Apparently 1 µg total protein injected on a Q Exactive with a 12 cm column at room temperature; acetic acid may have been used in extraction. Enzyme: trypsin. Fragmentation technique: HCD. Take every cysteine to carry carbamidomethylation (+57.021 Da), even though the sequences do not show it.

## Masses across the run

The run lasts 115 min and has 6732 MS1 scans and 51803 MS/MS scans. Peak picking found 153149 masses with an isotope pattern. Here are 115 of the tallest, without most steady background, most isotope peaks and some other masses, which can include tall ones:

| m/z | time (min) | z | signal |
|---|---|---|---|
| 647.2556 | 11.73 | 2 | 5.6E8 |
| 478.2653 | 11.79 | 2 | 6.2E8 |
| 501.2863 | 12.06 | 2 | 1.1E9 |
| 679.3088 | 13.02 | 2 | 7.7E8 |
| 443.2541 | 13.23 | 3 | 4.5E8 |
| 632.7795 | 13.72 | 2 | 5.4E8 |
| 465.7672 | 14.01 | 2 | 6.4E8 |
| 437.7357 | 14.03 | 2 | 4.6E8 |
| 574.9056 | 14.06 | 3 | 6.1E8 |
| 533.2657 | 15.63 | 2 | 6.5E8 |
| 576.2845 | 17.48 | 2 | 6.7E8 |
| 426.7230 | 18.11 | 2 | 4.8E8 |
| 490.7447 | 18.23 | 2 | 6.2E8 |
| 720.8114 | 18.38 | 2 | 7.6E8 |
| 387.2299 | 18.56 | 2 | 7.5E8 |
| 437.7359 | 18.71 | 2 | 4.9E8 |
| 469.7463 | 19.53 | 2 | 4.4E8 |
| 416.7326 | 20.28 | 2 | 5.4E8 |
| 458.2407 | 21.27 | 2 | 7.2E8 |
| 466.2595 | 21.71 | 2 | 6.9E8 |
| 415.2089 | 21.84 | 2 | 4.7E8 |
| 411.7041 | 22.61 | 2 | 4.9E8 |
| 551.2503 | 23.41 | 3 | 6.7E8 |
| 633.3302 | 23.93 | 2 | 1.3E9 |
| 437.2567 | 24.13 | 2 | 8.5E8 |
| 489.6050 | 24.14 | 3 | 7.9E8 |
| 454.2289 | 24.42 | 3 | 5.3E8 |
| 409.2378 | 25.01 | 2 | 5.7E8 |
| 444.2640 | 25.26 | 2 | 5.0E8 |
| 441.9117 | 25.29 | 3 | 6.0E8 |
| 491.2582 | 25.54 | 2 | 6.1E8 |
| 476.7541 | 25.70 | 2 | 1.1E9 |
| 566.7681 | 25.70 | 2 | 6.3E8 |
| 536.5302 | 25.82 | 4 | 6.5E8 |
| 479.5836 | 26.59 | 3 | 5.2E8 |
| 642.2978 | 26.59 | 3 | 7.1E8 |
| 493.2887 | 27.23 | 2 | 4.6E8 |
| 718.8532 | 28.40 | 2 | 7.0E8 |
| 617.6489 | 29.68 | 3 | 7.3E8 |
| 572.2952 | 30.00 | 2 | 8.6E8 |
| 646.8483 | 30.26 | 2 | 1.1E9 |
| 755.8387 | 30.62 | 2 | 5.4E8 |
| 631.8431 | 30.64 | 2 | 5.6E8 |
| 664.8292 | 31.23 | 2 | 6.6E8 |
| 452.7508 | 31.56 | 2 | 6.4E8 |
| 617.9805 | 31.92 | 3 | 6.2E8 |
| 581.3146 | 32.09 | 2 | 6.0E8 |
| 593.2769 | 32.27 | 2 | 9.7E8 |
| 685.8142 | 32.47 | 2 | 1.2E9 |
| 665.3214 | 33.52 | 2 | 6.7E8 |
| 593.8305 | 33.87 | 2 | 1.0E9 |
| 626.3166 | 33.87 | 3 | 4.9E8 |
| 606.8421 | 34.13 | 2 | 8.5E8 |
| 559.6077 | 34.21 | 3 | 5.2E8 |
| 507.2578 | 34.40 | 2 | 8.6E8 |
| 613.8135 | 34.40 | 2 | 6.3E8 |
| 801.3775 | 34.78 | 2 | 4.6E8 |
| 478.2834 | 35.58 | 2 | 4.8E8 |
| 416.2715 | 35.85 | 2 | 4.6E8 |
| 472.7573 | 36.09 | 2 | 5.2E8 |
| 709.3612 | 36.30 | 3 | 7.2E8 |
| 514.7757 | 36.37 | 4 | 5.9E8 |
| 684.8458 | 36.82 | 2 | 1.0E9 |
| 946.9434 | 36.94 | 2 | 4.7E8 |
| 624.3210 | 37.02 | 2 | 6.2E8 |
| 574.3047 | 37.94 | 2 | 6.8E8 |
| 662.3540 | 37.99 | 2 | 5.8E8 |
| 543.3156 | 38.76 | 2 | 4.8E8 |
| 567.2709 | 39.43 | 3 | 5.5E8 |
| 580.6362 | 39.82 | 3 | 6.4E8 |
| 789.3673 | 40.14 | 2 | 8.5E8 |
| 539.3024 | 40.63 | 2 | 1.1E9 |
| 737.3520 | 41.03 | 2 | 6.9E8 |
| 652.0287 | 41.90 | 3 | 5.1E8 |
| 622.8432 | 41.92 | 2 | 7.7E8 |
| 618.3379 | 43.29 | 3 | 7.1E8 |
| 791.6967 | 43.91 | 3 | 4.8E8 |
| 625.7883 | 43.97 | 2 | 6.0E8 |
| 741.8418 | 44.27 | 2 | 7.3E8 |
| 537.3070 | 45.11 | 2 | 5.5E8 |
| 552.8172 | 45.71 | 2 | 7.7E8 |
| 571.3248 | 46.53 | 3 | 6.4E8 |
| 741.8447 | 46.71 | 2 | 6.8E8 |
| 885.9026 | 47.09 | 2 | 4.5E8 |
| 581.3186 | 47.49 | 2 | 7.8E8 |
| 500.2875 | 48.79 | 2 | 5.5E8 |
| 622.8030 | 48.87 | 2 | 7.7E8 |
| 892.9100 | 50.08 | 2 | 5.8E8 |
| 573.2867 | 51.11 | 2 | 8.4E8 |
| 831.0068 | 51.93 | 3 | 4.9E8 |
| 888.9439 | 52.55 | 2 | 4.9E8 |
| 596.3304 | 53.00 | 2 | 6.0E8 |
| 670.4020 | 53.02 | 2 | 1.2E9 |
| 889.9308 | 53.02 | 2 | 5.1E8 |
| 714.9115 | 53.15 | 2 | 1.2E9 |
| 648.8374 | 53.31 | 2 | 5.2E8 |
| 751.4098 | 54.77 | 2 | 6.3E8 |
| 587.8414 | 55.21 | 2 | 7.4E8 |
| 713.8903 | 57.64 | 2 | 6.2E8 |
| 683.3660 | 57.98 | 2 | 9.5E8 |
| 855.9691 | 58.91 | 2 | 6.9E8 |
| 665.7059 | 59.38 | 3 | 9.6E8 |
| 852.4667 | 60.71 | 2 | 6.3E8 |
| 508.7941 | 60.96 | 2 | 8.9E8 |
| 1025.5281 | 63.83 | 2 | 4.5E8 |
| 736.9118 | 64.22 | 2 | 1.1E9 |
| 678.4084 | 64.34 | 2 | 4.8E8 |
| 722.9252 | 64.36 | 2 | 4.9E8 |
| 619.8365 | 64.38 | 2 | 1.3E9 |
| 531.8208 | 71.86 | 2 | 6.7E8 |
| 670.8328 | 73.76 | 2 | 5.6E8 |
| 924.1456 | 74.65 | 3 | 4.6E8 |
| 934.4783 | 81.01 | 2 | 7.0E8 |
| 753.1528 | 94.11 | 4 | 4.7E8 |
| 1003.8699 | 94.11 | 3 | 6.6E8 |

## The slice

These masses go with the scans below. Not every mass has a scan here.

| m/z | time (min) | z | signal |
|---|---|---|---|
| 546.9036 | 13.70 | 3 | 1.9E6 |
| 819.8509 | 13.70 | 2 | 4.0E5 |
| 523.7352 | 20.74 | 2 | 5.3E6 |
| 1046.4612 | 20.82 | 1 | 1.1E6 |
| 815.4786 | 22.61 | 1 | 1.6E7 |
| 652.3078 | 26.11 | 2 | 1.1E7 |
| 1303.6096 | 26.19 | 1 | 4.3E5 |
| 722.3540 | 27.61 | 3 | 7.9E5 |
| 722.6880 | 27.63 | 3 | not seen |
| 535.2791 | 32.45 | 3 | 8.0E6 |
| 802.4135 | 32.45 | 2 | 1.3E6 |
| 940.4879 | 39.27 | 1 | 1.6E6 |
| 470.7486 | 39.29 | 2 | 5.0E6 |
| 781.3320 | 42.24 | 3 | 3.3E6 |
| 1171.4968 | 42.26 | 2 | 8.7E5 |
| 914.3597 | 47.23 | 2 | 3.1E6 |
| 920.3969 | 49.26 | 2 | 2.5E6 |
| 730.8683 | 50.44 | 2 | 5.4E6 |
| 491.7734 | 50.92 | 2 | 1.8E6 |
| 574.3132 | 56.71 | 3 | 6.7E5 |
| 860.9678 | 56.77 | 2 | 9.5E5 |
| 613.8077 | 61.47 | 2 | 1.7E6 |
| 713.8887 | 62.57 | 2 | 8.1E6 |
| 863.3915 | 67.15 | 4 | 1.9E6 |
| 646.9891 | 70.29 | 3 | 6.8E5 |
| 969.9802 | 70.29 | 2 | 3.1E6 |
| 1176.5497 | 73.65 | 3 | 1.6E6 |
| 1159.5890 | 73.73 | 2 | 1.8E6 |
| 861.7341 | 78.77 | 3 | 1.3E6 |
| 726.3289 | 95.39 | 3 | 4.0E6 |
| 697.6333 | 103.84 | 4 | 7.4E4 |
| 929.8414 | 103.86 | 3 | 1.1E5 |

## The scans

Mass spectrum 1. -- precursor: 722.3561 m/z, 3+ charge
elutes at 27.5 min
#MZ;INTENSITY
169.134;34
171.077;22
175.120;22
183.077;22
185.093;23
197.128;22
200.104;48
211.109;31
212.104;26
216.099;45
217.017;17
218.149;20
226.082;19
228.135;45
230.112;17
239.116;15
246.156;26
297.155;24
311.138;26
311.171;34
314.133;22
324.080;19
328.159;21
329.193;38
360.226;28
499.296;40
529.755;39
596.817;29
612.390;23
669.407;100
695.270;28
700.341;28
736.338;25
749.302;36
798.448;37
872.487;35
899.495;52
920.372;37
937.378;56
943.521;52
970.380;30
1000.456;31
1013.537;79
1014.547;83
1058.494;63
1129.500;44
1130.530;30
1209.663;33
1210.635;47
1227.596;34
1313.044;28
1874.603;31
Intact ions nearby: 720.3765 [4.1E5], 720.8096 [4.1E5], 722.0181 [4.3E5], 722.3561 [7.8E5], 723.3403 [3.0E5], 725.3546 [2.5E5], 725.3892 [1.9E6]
Rank 1: NQHENGSSTPVNTEGLAVGPR with an M+1 precursor (0.90)
Ion assignments:
175.120	y(1)
226.082	b(2)-NH3
228.135	AVG internal
311.171	PVN internal
329.193	y(3)
499.296	y(5)
596.817	y(12)-NH3 2+
612.390	y(6)
669.407	y(7)
749.302	b(7)-H2O
798.448	y(8)
899.495	y(9)
937.378	b(9)-H2O
1013.537	y(10)
1014.547	y(10) 13C
1209.663	y(12)

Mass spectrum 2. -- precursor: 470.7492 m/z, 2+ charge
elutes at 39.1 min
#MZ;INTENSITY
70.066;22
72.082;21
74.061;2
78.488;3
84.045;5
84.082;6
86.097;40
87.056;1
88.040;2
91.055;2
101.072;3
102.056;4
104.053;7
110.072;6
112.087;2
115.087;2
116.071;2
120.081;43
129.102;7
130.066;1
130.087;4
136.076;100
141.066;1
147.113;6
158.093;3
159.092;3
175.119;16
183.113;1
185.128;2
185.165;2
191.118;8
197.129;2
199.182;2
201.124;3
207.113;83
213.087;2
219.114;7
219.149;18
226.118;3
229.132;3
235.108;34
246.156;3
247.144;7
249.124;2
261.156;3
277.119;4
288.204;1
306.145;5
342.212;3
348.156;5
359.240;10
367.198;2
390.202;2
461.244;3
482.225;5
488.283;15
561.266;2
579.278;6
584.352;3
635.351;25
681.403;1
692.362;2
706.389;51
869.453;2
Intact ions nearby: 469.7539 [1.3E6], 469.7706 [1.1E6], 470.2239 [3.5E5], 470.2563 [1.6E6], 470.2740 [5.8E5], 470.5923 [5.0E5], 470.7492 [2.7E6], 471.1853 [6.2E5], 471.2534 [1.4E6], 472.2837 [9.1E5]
Rank 1: AYAFELAR (0.99)
Ion assignments:
84.045	imm. E-H2O
86.097	imm. L/I
102.056	imm. E
112.087	imm. R-NH3
120.081	imm. F
136.076	imm. Y
158.093	y(1)-NH3
175.119	y(1)
185.128	LA internal
191.118	AF-CO internal
207.113	a(2)
219.114	AF internal
229.132	y(2)-NH3
235.108	b(2)
246.156	y(2)
249.124	FE-CO internal
277.119	FE internal
306.145	b(3)
342.212	y(3)-NH3
348.156	AFE internal
359.240	y(3)
390.202	FEL internal
488.283	y(4)
635.351	y(5)
706.389	y(6)
869.453	y(7)

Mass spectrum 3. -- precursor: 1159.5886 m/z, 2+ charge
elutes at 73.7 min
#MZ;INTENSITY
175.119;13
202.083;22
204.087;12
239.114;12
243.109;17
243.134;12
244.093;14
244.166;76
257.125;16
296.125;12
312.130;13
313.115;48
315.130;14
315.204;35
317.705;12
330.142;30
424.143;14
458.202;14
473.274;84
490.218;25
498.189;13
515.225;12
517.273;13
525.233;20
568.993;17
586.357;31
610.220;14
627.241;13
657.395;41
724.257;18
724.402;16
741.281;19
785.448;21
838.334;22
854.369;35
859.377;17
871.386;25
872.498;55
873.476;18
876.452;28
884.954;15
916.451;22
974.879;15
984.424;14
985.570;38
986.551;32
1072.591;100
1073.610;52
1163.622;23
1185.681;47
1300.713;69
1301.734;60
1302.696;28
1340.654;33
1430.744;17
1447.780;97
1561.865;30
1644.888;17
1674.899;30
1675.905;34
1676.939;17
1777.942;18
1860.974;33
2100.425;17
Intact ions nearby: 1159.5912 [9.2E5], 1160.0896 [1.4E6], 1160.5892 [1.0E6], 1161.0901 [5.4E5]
Rank 1: SNQQGENLFDLSLSQALGTAPK (0.99)
Ion assignments:
202.083	b(2)
243.109	NQ internal
244.093	EN internal
244.166	y(2)
257.125	QQ internal
312.130	b(3)-H2O
313.115	b(3)-NH3
315.130	QGE internal
315.204	y(3)
330.142	b(3)
458.202	b(4)
473.274	y(5)
498.189	b(5)-NH3
515.225	b(5)
586.357	y(6)
627.241	b(6)-NH3
657.395	y(7)
724.402	y(14) 2+
741.281	b(7)-NH3
785.448	y(8)
854.369	b(8)-NH3
871.386	b(8)
872.498	y(9)
985.570	y(10)
1072.591	y(11)
1185.681	y(12)
1300.713	y(13)
1430.744	y(14)-NH3
1447.780	y(14)
1674.899	y(16)
1675.905	y(16) 13C
1860.974	y(18)

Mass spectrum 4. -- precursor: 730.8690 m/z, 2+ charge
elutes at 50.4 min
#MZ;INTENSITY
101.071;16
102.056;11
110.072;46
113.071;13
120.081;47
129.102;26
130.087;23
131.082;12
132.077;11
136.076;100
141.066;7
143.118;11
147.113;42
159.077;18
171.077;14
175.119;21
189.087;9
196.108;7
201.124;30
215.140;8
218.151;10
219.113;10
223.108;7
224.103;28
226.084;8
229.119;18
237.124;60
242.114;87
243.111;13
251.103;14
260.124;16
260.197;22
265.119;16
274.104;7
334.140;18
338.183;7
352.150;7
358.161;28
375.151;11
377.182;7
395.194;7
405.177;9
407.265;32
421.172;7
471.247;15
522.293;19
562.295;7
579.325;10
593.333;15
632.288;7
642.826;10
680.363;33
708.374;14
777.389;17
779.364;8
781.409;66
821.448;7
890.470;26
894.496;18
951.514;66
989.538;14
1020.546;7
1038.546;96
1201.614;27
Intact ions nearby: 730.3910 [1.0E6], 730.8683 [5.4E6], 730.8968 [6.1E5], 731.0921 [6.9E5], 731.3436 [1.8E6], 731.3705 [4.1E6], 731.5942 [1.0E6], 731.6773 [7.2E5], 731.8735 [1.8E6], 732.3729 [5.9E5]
Rank 1: ASTYSGLTSADFLK (0.99)
Ion assignments:
120.081	imm. F
129.102	y(1)-H2O
130.087	y(1)-NH3
131.082	a(2)
136.076	imm. Y
141.066	b(2)-H2O
147.113	y(1)
159.077	b(2)
171.077	ST-H2O internal
189.087	ST internal
215.140	LT internal
223.108	YS-CO internal
237.124	TY-CO internal
242.114	b(3)-H2O
251.103	YS internal
260.124	b(3)
260.197	y(2)
265.119	TY internal
274.104	SAD internal
334.140	ADF internal
352.150	STY internal
375.151	TSAD internal
405.177	b(4)-H2O
407.265	y(3)
421.172	SADF internal
522.293	y(4)
593.333	y(5)
642.826	y(12)-H2O 2+
680.363	y(6)
781.409	y(7)
894.496	y(8)
951.514	y(9)
1020.546	y(10)-H2O
1038.546	y(10)
1201.614	y(11)

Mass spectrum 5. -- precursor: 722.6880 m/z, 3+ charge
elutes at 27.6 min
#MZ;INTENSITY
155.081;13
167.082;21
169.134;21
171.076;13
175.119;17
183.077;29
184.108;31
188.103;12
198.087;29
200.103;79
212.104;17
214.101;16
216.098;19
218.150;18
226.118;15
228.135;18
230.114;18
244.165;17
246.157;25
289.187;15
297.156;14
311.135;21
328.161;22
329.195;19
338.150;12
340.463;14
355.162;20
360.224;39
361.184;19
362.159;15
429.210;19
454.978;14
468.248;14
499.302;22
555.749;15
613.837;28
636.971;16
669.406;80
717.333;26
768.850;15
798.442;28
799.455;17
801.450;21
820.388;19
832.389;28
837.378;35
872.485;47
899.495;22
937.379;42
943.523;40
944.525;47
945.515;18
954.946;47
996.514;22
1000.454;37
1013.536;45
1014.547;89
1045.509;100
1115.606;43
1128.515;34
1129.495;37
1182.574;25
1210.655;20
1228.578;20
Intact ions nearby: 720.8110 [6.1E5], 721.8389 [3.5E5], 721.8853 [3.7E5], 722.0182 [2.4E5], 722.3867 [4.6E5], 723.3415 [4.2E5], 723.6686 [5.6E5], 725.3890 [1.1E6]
Rank 1: NQHENGSSTPVNTEGLAVGPR with an M+2 precursor (0.90)
Ion assignments:
175.119	y(1)
329.195	y(3)
362.159	b(3)-H2O
499.302	y(5)
669.406	y(7)
798.442	y(8)
899.495	y(9)
937.379	b(9)-H2O
996.514	y(10)-NH3
1013.536	y(10)
1014.547	y(10) 13C

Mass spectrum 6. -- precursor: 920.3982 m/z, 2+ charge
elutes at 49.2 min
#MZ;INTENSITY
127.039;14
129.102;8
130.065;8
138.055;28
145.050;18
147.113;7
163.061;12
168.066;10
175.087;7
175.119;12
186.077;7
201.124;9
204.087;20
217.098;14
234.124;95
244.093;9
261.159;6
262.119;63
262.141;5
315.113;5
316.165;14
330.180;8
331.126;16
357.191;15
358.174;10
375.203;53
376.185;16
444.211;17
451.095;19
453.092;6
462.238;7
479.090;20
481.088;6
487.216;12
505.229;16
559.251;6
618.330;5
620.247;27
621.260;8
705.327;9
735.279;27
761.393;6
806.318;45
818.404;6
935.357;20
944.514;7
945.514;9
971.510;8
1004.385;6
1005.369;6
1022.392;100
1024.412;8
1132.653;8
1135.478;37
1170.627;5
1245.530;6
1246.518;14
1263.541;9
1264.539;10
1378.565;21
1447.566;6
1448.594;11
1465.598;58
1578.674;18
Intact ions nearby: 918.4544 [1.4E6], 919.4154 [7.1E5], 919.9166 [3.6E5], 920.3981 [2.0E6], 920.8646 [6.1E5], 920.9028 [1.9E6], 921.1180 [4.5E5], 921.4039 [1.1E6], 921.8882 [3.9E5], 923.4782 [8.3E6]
Rank 1: NFLSDQISEADDENDK (0.99)
Ion assignments:
129.102	y(1)-H2O
147.113	y(1)
201.124	LS internal
234.124	a(2)
244.093	DQ internal
261.159	FL internal
262.119	b(2)
262.141	y(2)
331.126	SDQ internal
357.191	b(3)-H2O
358.174	b(3)-NH3
375.203	b(3)
376.185	y(3)
444.211	LSDQ internal
462.238	b(4)
487.216	y(4)-H2O
505.229	y(4)
559.251	b(5)-H2O
620.247	y(5)
705.327	b(6)
735.279	y(6)
806.318	y(7)
818.404	b(7)
935.357	y(8)
1004.385	y(9)-H2O
1005.369	y(9)-NH3
1022.392	y(9)
1135.478	y(10)
1245.530	y(11)-H2O
1246.518	y(11)-NH3
1263.541	y(11)
1264.539	y(11) 13C
1378.565	y(12)
1465.598	y(13)
1578.674	b(14)

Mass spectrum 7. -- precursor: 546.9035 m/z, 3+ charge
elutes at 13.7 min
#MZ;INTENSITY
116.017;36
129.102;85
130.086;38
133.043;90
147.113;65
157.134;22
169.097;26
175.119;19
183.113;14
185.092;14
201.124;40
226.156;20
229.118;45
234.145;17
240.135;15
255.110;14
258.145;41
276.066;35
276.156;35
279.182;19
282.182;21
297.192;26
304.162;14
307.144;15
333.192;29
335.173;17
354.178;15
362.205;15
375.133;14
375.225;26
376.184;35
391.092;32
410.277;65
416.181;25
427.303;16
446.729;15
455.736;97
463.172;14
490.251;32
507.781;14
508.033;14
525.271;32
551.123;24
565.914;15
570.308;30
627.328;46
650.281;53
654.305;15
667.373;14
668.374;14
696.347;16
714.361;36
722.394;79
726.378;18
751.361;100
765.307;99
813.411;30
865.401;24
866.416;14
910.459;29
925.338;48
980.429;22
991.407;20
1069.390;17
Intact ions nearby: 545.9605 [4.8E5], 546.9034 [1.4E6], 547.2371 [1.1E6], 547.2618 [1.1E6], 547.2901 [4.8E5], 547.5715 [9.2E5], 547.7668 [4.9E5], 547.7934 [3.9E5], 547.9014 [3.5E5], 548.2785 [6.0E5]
Rank 1: KPALCGSCDCDVEK (0.99)
Ion assignments:
129.102	y(1)-H2O
130.086	y(1)-NH3
133.043	imm. C(cam)
147.113	y(1)
226.156	b(2)
258.145	y(2)-H2O
276.156	y(2)
279.182	b(3)-H2O
282.182	PAL internal
297.192	b(3)
375.133	CDV internal
375.225	y(3)
391.092	DCD internal
410.277	b(4)
463.172	y(7) 2+
490.251	y(4)
551.123	CDCD internal
570.308	b(5)
627.328	b(6)
650.281	y(5)
696.347	b(7)-H2O
714.361	b(7)
765.307	y(6)
925.338	y(7)
1069.390	y(9)

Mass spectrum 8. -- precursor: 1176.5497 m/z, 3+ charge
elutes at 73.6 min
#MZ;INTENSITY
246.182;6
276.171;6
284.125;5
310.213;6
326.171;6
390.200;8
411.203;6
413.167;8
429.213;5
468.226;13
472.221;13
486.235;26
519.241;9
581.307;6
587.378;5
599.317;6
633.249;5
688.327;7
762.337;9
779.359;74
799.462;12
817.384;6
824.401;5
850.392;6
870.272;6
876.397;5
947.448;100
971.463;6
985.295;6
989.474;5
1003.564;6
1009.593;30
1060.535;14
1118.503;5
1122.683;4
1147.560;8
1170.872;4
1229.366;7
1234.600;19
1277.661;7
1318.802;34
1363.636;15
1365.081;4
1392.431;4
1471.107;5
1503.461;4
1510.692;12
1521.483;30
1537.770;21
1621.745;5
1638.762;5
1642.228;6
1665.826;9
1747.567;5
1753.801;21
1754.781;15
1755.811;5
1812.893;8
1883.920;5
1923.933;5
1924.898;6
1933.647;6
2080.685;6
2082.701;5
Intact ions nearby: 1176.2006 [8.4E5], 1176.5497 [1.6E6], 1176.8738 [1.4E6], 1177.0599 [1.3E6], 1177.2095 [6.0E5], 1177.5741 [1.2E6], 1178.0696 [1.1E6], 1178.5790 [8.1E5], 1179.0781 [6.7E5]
Rank 1: DDEDEEHDEDYEPEGEFKPVIPLPDLVEVK with an M+1 precursor (0.90)
Ion assignments:
246.182	y(2)
284.125	PEG internal
310.213	PVI internal
326.171	LPD internal
413.167	EPEG internal
587.378	y(5)
688.327	PEGEFK internal
799.462	y(7)
870.272	b(7)
985.295	b(8)
1003.564	y(18) 2+
1009.593	y(9)
1122.683	y(10)
1229.366	b(10)
1318.802	y(12)
1392.431	b(11)
1503.461	b(12)-H2O
1521.483	b(12)
1747.567	b(14)
1933.647	b(16)
2080.685	b(17)

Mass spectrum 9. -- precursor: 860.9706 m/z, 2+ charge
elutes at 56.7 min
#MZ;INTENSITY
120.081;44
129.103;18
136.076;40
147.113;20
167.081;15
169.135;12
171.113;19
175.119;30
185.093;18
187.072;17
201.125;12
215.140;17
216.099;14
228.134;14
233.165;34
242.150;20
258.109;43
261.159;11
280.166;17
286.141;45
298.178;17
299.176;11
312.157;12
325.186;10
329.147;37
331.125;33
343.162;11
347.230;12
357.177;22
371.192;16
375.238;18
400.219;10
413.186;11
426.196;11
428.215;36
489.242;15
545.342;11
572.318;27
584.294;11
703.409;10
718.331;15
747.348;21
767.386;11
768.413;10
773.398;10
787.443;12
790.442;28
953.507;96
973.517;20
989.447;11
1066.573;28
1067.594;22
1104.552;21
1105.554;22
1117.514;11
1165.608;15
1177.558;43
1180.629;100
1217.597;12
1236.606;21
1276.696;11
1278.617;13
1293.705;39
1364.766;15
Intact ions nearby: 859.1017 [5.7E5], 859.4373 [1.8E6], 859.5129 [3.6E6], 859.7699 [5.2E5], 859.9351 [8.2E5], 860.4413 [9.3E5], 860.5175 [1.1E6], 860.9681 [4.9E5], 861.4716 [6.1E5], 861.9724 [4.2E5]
Rank 1: VADAAINIYSSAAVLSR (0.99)
Ion assignments:
136.076	imm. Y
171.113	b(2)
175.119	y(1)
187.072	AD internal
201.125	LS internal
228.134	IN internal
242.150	AAV internal
258.109	ADA internal
286.141	b(3)
329.147	ADAA internal
357.177	b(4)
371.192	DAAI internal
375.238	y(3)
400.219	a(5)
428.215	b(5)
545.342	y(5)
703.409	y(7)
790.442	y(8)
953.507	y(9)
1105.554	b(11)
1180.629	y(11)
1276.696	y(12)-NH3
1293.705	y(12)
1364.766	y(13)

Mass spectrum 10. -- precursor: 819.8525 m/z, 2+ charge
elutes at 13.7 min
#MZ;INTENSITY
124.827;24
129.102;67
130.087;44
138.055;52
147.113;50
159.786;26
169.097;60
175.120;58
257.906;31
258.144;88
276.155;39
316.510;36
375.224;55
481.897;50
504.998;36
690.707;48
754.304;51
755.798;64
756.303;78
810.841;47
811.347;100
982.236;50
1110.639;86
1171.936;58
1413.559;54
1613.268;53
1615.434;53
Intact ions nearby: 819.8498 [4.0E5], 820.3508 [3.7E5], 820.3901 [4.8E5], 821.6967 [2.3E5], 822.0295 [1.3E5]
Same neutral mass as scan 7, at another charge and at about the same time. The peaks in common include that scan's y(1), y(2) and y(3).
Rank 1: KPALCGSCDCDVEK (0.90)
Ion assignments:
129.102	y(1)-H2O
130.087	y(1)-NH3
147.113	y(1)
258.144	y(2)-H2O
276.155	y(2)
375.224	y(3)
755.798	y(13) 2+
756.303	y(13) 2+ 13C
810.841	precursor-H2O 2+
811.347	precursor-NH3 2+
1413.559	y(12)

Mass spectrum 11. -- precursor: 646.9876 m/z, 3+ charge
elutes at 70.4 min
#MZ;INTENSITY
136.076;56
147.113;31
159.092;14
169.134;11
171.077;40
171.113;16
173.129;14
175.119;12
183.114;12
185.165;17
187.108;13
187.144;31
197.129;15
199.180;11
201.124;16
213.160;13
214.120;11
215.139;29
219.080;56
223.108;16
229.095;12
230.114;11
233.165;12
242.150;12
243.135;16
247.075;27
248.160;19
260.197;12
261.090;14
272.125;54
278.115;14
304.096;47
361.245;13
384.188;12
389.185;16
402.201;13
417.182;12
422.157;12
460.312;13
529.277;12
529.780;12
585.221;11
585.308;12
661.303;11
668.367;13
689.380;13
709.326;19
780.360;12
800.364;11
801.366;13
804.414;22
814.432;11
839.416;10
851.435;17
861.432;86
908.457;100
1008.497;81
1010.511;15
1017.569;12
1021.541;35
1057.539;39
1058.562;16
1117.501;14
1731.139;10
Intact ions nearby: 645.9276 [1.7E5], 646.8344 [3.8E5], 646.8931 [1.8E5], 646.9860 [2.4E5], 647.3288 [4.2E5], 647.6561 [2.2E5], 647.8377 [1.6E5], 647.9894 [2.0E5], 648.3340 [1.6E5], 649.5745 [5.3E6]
Rank 1: DMGIATGATIFGDDSNLIK (0.99)
Ion assignments:
147.113	y(1)
187.144	y(3) 2+
219.080	a(2)
230.114	ATG internal
242.150	GIA internal
247.075	b(2)
260.197	y(2)
304.096	b(3)
389.185	a(4)
417.182	b(4)
689.380	y(6)
800.364	b(9)-H2O
804.414	y(7)
861.432	y(8)
1008.497	y(9)

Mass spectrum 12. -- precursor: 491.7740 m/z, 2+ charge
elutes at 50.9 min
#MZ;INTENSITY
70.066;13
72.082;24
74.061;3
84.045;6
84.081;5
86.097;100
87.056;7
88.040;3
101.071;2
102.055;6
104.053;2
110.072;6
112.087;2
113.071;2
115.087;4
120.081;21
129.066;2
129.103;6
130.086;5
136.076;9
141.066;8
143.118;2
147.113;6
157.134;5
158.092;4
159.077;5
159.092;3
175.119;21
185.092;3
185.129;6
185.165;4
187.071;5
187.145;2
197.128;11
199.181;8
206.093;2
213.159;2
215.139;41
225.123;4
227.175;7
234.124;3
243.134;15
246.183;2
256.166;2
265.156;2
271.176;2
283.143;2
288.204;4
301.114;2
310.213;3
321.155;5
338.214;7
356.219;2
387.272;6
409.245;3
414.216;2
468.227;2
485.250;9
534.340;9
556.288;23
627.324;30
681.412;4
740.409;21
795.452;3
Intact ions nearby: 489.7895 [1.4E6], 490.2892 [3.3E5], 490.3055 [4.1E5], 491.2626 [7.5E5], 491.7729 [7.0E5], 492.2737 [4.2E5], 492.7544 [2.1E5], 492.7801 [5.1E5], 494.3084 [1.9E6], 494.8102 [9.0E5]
Rank 1: ELLAAFYR (0.99)
Ion assignments:
84.045	imm. E-H2O
86.097	imm. L/I
102.055	a(1)
112.087	imm. R-NH3
120.081	imm. F
136.076	imm. Y
157.134	LA-CO internal
158.092	y(1)-NH3
175.119	y(1)
185.129	LA internal
199.181	LL-CO internal
215.139	a(2)
225.123	b(2)-H2O
227.175	LL internal
243.134	b(2)
256.166	LAA internal
321.155	y(2)-NH3
356.219	b(3)
409.245	b(4)-H2O
468.227	y(3)-NH3
485.250	y(3)
556.288	y(4)
627.324	y(5)
740.409	y(6)
Probably co-isolated: ADNFFVLR (2+, m/z 491.26): b(2) 187.071, y(2) 288.204, b(3) 301.114, y(3) 387.272, y(4) 534.340, y(5) 681.412, y(6) 795.452

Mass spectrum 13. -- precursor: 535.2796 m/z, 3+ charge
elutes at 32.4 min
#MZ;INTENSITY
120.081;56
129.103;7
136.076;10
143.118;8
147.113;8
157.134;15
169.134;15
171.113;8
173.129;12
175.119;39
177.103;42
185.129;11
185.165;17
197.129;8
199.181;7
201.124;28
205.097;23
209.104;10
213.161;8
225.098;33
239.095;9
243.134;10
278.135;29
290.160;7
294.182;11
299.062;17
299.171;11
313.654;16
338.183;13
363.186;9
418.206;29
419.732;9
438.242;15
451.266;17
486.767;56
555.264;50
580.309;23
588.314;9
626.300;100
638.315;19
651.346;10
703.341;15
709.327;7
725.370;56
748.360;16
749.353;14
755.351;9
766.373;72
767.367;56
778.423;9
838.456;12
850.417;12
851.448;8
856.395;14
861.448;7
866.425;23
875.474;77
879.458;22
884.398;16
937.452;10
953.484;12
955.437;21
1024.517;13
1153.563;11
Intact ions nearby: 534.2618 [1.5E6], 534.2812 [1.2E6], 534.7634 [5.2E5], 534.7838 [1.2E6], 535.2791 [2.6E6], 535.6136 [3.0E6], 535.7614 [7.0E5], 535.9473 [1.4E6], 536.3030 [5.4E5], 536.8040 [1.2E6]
Rank 1: HSLLEADIVAHQDR (0.99)
Ion assignments:
143.118	VA-CO internal
171.113	VA internal
173.129	SL-CO internal
175.119	y(1)
185.165	IV-CO internal
201.124	SL internal
209.104	AH internal
213.161	IV internal
225.098	b(2)
243.134	LE internal
278.135	y(4) 2+
313.654	y(5) 2+
338.183	b(3)
363.186	y(6) 2+
418.206	y(3)
419.732	y(7) 2+
451.266	b(4)
555.264	y(4)
580.309	b(5)
626.300	y(5)
651.346	b(6)
725.370	y(6)
748.360	b(7)-H2O
766.373	b(7)
838.456	y(7)
861.448	b(8)-H2O
879.458	b(8)
953.484	y(8)
1024.517	y(9)
1153.563	y(10)

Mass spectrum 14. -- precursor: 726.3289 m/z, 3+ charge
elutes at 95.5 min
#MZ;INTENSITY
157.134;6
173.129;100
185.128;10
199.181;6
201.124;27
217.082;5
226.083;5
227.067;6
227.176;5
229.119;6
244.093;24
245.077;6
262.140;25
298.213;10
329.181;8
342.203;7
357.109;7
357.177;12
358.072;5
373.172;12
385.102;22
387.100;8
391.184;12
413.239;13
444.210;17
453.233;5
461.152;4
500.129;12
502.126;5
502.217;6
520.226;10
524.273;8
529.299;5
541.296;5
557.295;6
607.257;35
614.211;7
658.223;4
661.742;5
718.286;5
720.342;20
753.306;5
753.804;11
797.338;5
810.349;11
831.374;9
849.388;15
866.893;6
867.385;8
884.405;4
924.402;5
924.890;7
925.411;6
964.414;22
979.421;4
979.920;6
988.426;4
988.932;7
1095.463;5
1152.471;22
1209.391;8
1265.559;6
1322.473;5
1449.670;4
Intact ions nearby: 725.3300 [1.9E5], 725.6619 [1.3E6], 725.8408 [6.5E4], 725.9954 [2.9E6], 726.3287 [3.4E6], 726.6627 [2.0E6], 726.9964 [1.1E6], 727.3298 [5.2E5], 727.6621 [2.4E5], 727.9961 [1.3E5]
Rank 1: no reliable match

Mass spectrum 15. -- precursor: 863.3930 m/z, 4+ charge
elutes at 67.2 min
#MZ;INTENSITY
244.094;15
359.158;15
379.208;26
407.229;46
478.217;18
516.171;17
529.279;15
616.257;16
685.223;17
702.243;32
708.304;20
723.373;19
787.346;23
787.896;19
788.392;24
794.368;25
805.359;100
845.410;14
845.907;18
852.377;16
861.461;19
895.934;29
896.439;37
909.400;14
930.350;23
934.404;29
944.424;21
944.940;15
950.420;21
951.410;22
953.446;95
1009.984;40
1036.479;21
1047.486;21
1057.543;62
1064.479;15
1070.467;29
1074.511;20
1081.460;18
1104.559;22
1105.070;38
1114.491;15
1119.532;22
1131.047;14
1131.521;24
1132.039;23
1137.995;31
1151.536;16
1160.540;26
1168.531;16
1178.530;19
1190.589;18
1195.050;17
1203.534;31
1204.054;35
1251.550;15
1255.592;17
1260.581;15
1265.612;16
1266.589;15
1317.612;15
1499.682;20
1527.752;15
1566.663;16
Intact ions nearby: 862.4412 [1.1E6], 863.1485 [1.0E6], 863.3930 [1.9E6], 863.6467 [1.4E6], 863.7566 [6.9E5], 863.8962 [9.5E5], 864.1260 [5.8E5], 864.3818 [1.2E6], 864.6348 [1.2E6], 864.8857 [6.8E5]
Rank 1: NDDGNWIDLSGN[Deamidated]EIDTDELGRPLDSEGNPYK with an M+1 precursor (0.45); NDDGNWIDLSGNEIDTDELGRPLDSEGNPYK with an M+2 precursor (0.45)
The extra dalton could be deamidation or an isotope peak.
Ion assignments (best match):
407.229	y(3)
516.171	b(5)
685.223	b(6)-NH3
702.243	b(6)
723.373	y(13) 2+
787.896	y(14) 2+
788.392	y(14) 2+ 13C
794.368	y(7)
845.410	y(15) 2+
845.907	y(15) 2+ 13C
895.934	y(16) 2+
896.439	y(16) 2+ 13C
909.400	y(8)
930.350	b(8)
944.940	y(17)-NH3 2+
953.446	y(17) 2+
1009.984	y(18) 2+
1074.511	y(19) 2+
1119.532	y(10)
1132.039	y(20) 2+
1151.536	y(21)-H2O 2+
1160.540	y(21) 2+
1195.050	y(22)-H2O 2+
1204.054	y(22) 2+
1260.581	y(23) 2+

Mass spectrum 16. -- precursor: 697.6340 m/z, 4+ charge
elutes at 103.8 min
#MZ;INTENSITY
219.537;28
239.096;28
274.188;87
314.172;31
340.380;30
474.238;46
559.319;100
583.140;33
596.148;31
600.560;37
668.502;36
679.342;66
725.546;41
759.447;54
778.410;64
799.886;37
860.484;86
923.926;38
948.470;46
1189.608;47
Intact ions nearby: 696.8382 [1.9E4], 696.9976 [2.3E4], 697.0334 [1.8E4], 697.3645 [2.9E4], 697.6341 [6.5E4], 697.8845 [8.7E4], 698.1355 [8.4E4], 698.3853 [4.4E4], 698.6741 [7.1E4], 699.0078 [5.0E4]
Rank 1: KSELTSTEAIELAIEALQTSLGIDVR (0.60); none of these (0.40)
Ion assignments:
274.188	y(2)
314.172	EAI internal
474.238	b(9) 2+
559.319	b(5)
759.447	y(7)
860.484	y(8)
1189.608	b(11)

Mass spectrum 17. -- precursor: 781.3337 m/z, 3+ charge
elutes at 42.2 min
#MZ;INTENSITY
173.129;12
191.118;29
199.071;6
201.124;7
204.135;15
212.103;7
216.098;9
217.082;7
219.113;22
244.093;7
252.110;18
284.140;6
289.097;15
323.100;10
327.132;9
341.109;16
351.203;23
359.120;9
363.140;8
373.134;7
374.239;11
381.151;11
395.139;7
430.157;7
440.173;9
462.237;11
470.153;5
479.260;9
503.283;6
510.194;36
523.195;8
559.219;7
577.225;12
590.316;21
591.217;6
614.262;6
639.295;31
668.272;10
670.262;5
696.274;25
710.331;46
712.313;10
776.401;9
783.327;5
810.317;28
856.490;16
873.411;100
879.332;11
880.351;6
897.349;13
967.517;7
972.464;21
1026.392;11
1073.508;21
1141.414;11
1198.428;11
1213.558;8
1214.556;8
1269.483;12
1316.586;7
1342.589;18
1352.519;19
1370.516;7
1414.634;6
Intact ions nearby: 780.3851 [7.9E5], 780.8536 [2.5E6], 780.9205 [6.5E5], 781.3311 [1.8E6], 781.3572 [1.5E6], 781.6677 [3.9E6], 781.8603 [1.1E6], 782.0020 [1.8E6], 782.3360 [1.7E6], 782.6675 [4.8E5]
Rank 1: HNEEWNSEDGATVYACQFGK (0.99)
Ion assignments:
173.129	TV-CO internal
199.071	SE-H2O internal
201.124	TV internal
204.135	y(2)
216.098	NE-CO internal
217.082	SE internal
244.093	NE internal
252.110	b(2)
289.097	CQ internal
351.203	y(3)
363.140	b(3)-H2O
373.134	NEE internal
381.151	b(3)
395.139	YAC internal
440.173	b(7)-H2O 2+
462.237	y(4)-NH3
479.260	y(4)
510.194	b(4)
523.195	YACQ internal
559.219	NEEW internal
591.217	b(10)-NH3 2+
639.295	y(5)
696.274	b(5)
710.331	y(6)
810.317	b(6)
879.332	b(7)-H2O
897.349	b(7)
972.464	y(8)
1026.392	b(8)
1073.508	y(9)
1141.414	b(9)
1198.428	b(10)
1269.483	b(11)
1316.586	y(12)
1352.519	b(12)-H2O
1370.516	b(12)

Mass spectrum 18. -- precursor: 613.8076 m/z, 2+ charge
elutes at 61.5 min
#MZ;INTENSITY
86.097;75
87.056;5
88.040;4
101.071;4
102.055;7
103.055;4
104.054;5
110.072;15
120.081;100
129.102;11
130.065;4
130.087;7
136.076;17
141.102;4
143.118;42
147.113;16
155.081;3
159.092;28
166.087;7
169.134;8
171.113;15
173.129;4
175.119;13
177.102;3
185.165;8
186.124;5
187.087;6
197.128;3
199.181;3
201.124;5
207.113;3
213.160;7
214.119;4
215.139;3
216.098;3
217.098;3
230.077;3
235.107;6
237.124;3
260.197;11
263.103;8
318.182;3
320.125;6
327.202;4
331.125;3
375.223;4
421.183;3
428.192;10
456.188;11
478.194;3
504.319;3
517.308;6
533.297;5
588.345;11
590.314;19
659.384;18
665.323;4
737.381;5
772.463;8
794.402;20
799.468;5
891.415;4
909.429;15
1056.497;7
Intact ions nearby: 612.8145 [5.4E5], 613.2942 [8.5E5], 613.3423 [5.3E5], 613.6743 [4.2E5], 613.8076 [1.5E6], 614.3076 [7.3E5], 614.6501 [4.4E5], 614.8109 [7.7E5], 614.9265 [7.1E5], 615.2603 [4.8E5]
Rank 1: GLFDGFGGTDLK (0.99)
Ion assignments:
86.097	imm. L/I
88.040	imm. D
120.081	imm. F
129.102	y(1)-H2O
130.087	y(1)-NH3
143.118	a(2)
147.113	y(1)
171.113	b(2)
216.098	GGT internal
235.107	FD-CO internal
260.197	y(2)
263.103	FD internal
318.182	b(3)
320.125	FDG internal
331.125	GGTD internal
375.223	y(3)
533.297	y(5)
590.314	y(6)
737.381	y(7)
794.402	y(8)
891.415	y(9)-H2O
909.429	y(9)
1056.497	y(10)

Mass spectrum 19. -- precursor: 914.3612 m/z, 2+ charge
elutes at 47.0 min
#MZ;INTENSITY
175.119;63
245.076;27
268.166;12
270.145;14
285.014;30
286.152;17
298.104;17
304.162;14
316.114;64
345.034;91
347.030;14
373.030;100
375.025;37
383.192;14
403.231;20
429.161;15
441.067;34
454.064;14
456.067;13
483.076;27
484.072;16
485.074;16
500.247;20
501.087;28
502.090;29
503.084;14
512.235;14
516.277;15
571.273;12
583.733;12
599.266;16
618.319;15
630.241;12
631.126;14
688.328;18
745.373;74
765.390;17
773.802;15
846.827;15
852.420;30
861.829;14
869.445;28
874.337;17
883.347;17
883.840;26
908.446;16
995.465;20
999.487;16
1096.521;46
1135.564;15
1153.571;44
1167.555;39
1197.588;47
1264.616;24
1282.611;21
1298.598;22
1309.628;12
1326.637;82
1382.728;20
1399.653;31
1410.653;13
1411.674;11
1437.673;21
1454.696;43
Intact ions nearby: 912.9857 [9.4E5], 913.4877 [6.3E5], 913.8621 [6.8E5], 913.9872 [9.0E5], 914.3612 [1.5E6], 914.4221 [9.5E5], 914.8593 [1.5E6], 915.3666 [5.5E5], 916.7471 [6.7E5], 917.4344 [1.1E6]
Rank 1: unknown

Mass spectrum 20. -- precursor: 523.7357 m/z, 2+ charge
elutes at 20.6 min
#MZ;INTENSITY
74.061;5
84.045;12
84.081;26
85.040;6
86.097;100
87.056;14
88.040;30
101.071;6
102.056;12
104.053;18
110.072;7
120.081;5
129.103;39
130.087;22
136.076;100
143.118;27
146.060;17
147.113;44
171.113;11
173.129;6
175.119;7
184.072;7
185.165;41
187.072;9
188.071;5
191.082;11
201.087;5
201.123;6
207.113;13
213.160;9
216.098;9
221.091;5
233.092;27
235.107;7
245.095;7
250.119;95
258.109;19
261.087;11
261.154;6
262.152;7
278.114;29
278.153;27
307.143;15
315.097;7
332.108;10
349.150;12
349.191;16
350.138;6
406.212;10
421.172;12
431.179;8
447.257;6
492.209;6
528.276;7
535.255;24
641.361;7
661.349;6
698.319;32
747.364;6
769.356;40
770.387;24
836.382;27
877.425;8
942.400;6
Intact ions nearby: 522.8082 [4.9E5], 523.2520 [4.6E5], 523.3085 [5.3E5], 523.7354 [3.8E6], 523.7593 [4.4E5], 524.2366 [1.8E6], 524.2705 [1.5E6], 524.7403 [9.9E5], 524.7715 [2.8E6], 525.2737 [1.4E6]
Rank 1: NYAYGEAMK (0.99)
Ion assignments:
84.045	imm. E-H2O
84.081	imm. K-NH3
87.056	a(1)
102.056	imm. E
104.053	imm. M
129.103	y(1)-H2O
130.087	y(1)-NH3
136.076	imm. Y
147.113	y(1)
187.072	GE internal
201.087	EA internal
207.113	YA-CO internal
221.091	YG internal
235.107	YA internal
250.119	a(2)
258.109	GEA internal
261.087	b(2)-NH3
278.114	b(2)
278.153	y(2)
349.150	b(3)
349.191	y(3)
350.138	YGE internal
421.172	AYGE internal
535.255	y(5)
698.319	y(6)
769.356	y(7)

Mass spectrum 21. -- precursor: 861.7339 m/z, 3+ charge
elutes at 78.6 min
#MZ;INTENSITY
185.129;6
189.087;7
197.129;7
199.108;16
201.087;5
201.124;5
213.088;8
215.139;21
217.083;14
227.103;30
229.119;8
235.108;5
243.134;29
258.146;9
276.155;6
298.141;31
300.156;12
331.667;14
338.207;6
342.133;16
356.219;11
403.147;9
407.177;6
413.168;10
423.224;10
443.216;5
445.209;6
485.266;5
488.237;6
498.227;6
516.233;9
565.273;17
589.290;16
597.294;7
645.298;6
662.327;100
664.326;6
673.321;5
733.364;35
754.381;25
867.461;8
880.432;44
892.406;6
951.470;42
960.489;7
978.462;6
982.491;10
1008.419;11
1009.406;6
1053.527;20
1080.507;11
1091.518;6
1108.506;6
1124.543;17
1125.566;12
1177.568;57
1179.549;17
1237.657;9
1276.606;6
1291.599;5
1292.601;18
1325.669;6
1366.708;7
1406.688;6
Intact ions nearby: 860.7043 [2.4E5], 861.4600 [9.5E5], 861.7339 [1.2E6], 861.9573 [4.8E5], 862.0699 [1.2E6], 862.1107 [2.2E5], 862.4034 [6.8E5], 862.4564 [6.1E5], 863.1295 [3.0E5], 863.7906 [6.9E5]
Rank 1: SEADLGQCFVAIDPEAFAPGFADR (0.99)
Ion assignments:
185.129	AI internal
189.087	a(2)
199.108	PE-CO internal
201.087	EA internal
201.124	DL-CO internal
213.088	DP internal
217.083	b(2)
227.103	PE internal
229.119	DL internal
298.141	PEA internal
300.156	ADL internal
331.667	y(6) 2+
342.133	DPE internal
403.147	b(4)
407.177	CFV internal
413.168	DPEA internal
445.209	PEAF internal
488.237	a(5)
516.233	b(5)
565.273	y(5)
589.290	y(11) 2+
645.298	y(6)-NH3
662.327	y(6)
733.364	y(7)
880.432	y(8)
951.470	y(9)
1008.419	b(9)
1080.507	y(10)
1177.568	y(11)
1291.599	b(12)
1292.601	y(12)
Probably co-isolated: ELLELAADLPAFYEK (2+, m/z 861.46): b(2) 243.134, y(2) 276.155, b(3) 356.219, y(6) 754.381, y(7) 867.461, y(8) 982.491, y(9) 1053.527, y(11) 1237.657

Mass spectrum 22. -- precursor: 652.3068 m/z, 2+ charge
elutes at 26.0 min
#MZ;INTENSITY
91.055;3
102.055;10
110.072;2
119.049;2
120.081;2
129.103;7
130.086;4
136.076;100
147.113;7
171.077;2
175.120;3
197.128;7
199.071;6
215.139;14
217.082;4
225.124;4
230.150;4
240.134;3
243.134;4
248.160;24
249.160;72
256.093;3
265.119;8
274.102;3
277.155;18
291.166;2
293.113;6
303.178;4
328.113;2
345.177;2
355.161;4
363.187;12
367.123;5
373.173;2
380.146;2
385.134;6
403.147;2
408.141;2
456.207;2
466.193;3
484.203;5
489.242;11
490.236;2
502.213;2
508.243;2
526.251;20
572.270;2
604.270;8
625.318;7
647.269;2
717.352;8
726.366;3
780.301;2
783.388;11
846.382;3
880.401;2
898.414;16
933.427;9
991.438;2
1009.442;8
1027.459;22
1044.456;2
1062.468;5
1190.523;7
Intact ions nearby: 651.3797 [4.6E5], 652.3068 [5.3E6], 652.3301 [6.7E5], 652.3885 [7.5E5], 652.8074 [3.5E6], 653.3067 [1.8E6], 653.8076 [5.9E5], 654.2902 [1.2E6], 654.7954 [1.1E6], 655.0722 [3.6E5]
Rank 1: LYEDGTVYDTK (0.99)
Ion assignments:
102.055	imm. E
129.103	y(1)-H2O
130.086	y(1)-NH3
136.076	imm. Y
147.113	y(1)
199.071	DT-H2O internal
217.082	DT internal
230.150	y(2)-H2O
248.160	y(2)
249.160	a(2)
256.093	DGT-H2O internal
265.119	YE-CO internal
274.102	DGT internal
277.155	b(2)
293.113	YE internal
345.177	y(3)-H2O
363.187	y(3)
373.173	DGTV internal
380.146	YDT internal
403.147	EDGT internal
408.141	YED internal
508.243	y(4)-H2O
526.251	y(4)
625.318	y(5)
726.366	y(6)
783.388	y(7)
880.401	y(8)-H2O
898.414	y(8)
1009.442	y(9)-H2O
1027.459	y(9)
1190.523	y(10)
Probably co-isolated: ELESELDGEQR (2+, m/z 652.80): y(1) 175.120, b(2) 243.134, y(2) 303.178, y(4) 489.242, y(5) 604.270, y(6) 717.352, y(8) 933.427, y(9) 1062.468

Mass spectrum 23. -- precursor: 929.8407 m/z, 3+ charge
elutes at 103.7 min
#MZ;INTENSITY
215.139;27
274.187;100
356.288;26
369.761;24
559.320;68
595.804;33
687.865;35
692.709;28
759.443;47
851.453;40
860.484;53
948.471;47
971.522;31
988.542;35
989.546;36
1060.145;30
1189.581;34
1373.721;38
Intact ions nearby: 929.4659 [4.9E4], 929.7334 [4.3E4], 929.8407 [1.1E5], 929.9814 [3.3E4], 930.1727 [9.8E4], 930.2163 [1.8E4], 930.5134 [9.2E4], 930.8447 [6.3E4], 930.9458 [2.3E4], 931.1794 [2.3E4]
Rank 1: KSELTSTEAIELAIEALQTSLGIDVR (0.90)
Ion assignments:
215.139	LT internal
274.187	y(2)
559.320	y(5)
759.443	y(7)
860.484	y(8)
971.522	y(9)-NH3
988.542	y(9)
989.546	y(9) 13C
1373.721	b(13)

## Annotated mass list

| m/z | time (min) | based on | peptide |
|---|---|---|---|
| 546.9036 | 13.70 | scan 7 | KPALCGSCDCDVEK |
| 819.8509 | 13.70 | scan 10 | KPALCGSCDCDVEK |
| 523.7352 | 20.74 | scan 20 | NYAYGEAMK |
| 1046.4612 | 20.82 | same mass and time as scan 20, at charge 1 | NYAYGEAMK |
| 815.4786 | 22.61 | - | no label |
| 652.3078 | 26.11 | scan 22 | LYEDGTVYDTK |
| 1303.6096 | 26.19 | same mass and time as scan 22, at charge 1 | LYEDGTVYDTK |
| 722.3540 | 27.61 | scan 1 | NQHENGSSTPVNTEGLAVGPR with an M+1 precursor |
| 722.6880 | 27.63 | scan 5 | NQHENGSSTPVNTEGLAVGPR with an M+2 precursor |
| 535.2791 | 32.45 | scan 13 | HSLLEADIVAHQDR |
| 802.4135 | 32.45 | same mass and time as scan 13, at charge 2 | HSLLEADIVAHQDR |
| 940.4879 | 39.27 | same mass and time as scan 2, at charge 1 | AYAFELAR |
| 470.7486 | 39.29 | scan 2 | AYAFELAR |
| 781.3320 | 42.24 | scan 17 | HNEEWNSEDGATVYACQFGK |
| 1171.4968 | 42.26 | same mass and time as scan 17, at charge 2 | HNEEWNSEDGATVYACQFGK |
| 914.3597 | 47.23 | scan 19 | no label |
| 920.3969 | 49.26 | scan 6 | NFLSDQISEADDENDK |
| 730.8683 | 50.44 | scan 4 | ASTYSGLTSADFLK |
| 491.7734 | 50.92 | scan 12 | ELLAAFYR |
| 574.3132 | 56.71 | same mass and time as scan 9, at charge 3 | VADAAINIYSSAAVLSR |
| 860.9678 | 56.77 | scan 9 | VADAAINIYSSAAVLSR |
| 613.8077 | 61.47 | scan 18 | GLFDGFGGTDLK |
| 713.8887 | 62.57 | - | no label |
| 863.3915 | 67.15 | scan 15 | NDDGNWIDLSGN[Deamidated]EIDTDELGRPLDSEGNPYK with an M+1 precursor (uncertain) |
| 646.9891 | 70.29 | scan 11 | DMGIATGATIFGDDSNLIK |
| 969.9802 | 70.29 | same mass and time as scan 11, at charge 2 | DMGIATGATIFGDDSNLIK |
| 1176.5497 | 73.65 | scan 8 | DDEDEEHDEDYEPEGEFKPVIPLPDLVEVK with an M+1 precursor |
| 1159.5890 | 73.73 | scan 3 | SNQQGENLFDLSLSQALGTAPK |
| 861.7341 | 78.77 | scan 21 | SEADLGQCFVAIDPEAFAPGFADR |
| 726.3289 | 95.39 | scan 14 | no label |
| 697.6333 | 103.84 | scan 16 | KSELTSTEAIELAIEALQTSLGIDVR (uncertain) |
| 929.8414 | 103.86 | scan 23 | KSELTSTEAIELAIEALQTSLGIDVR |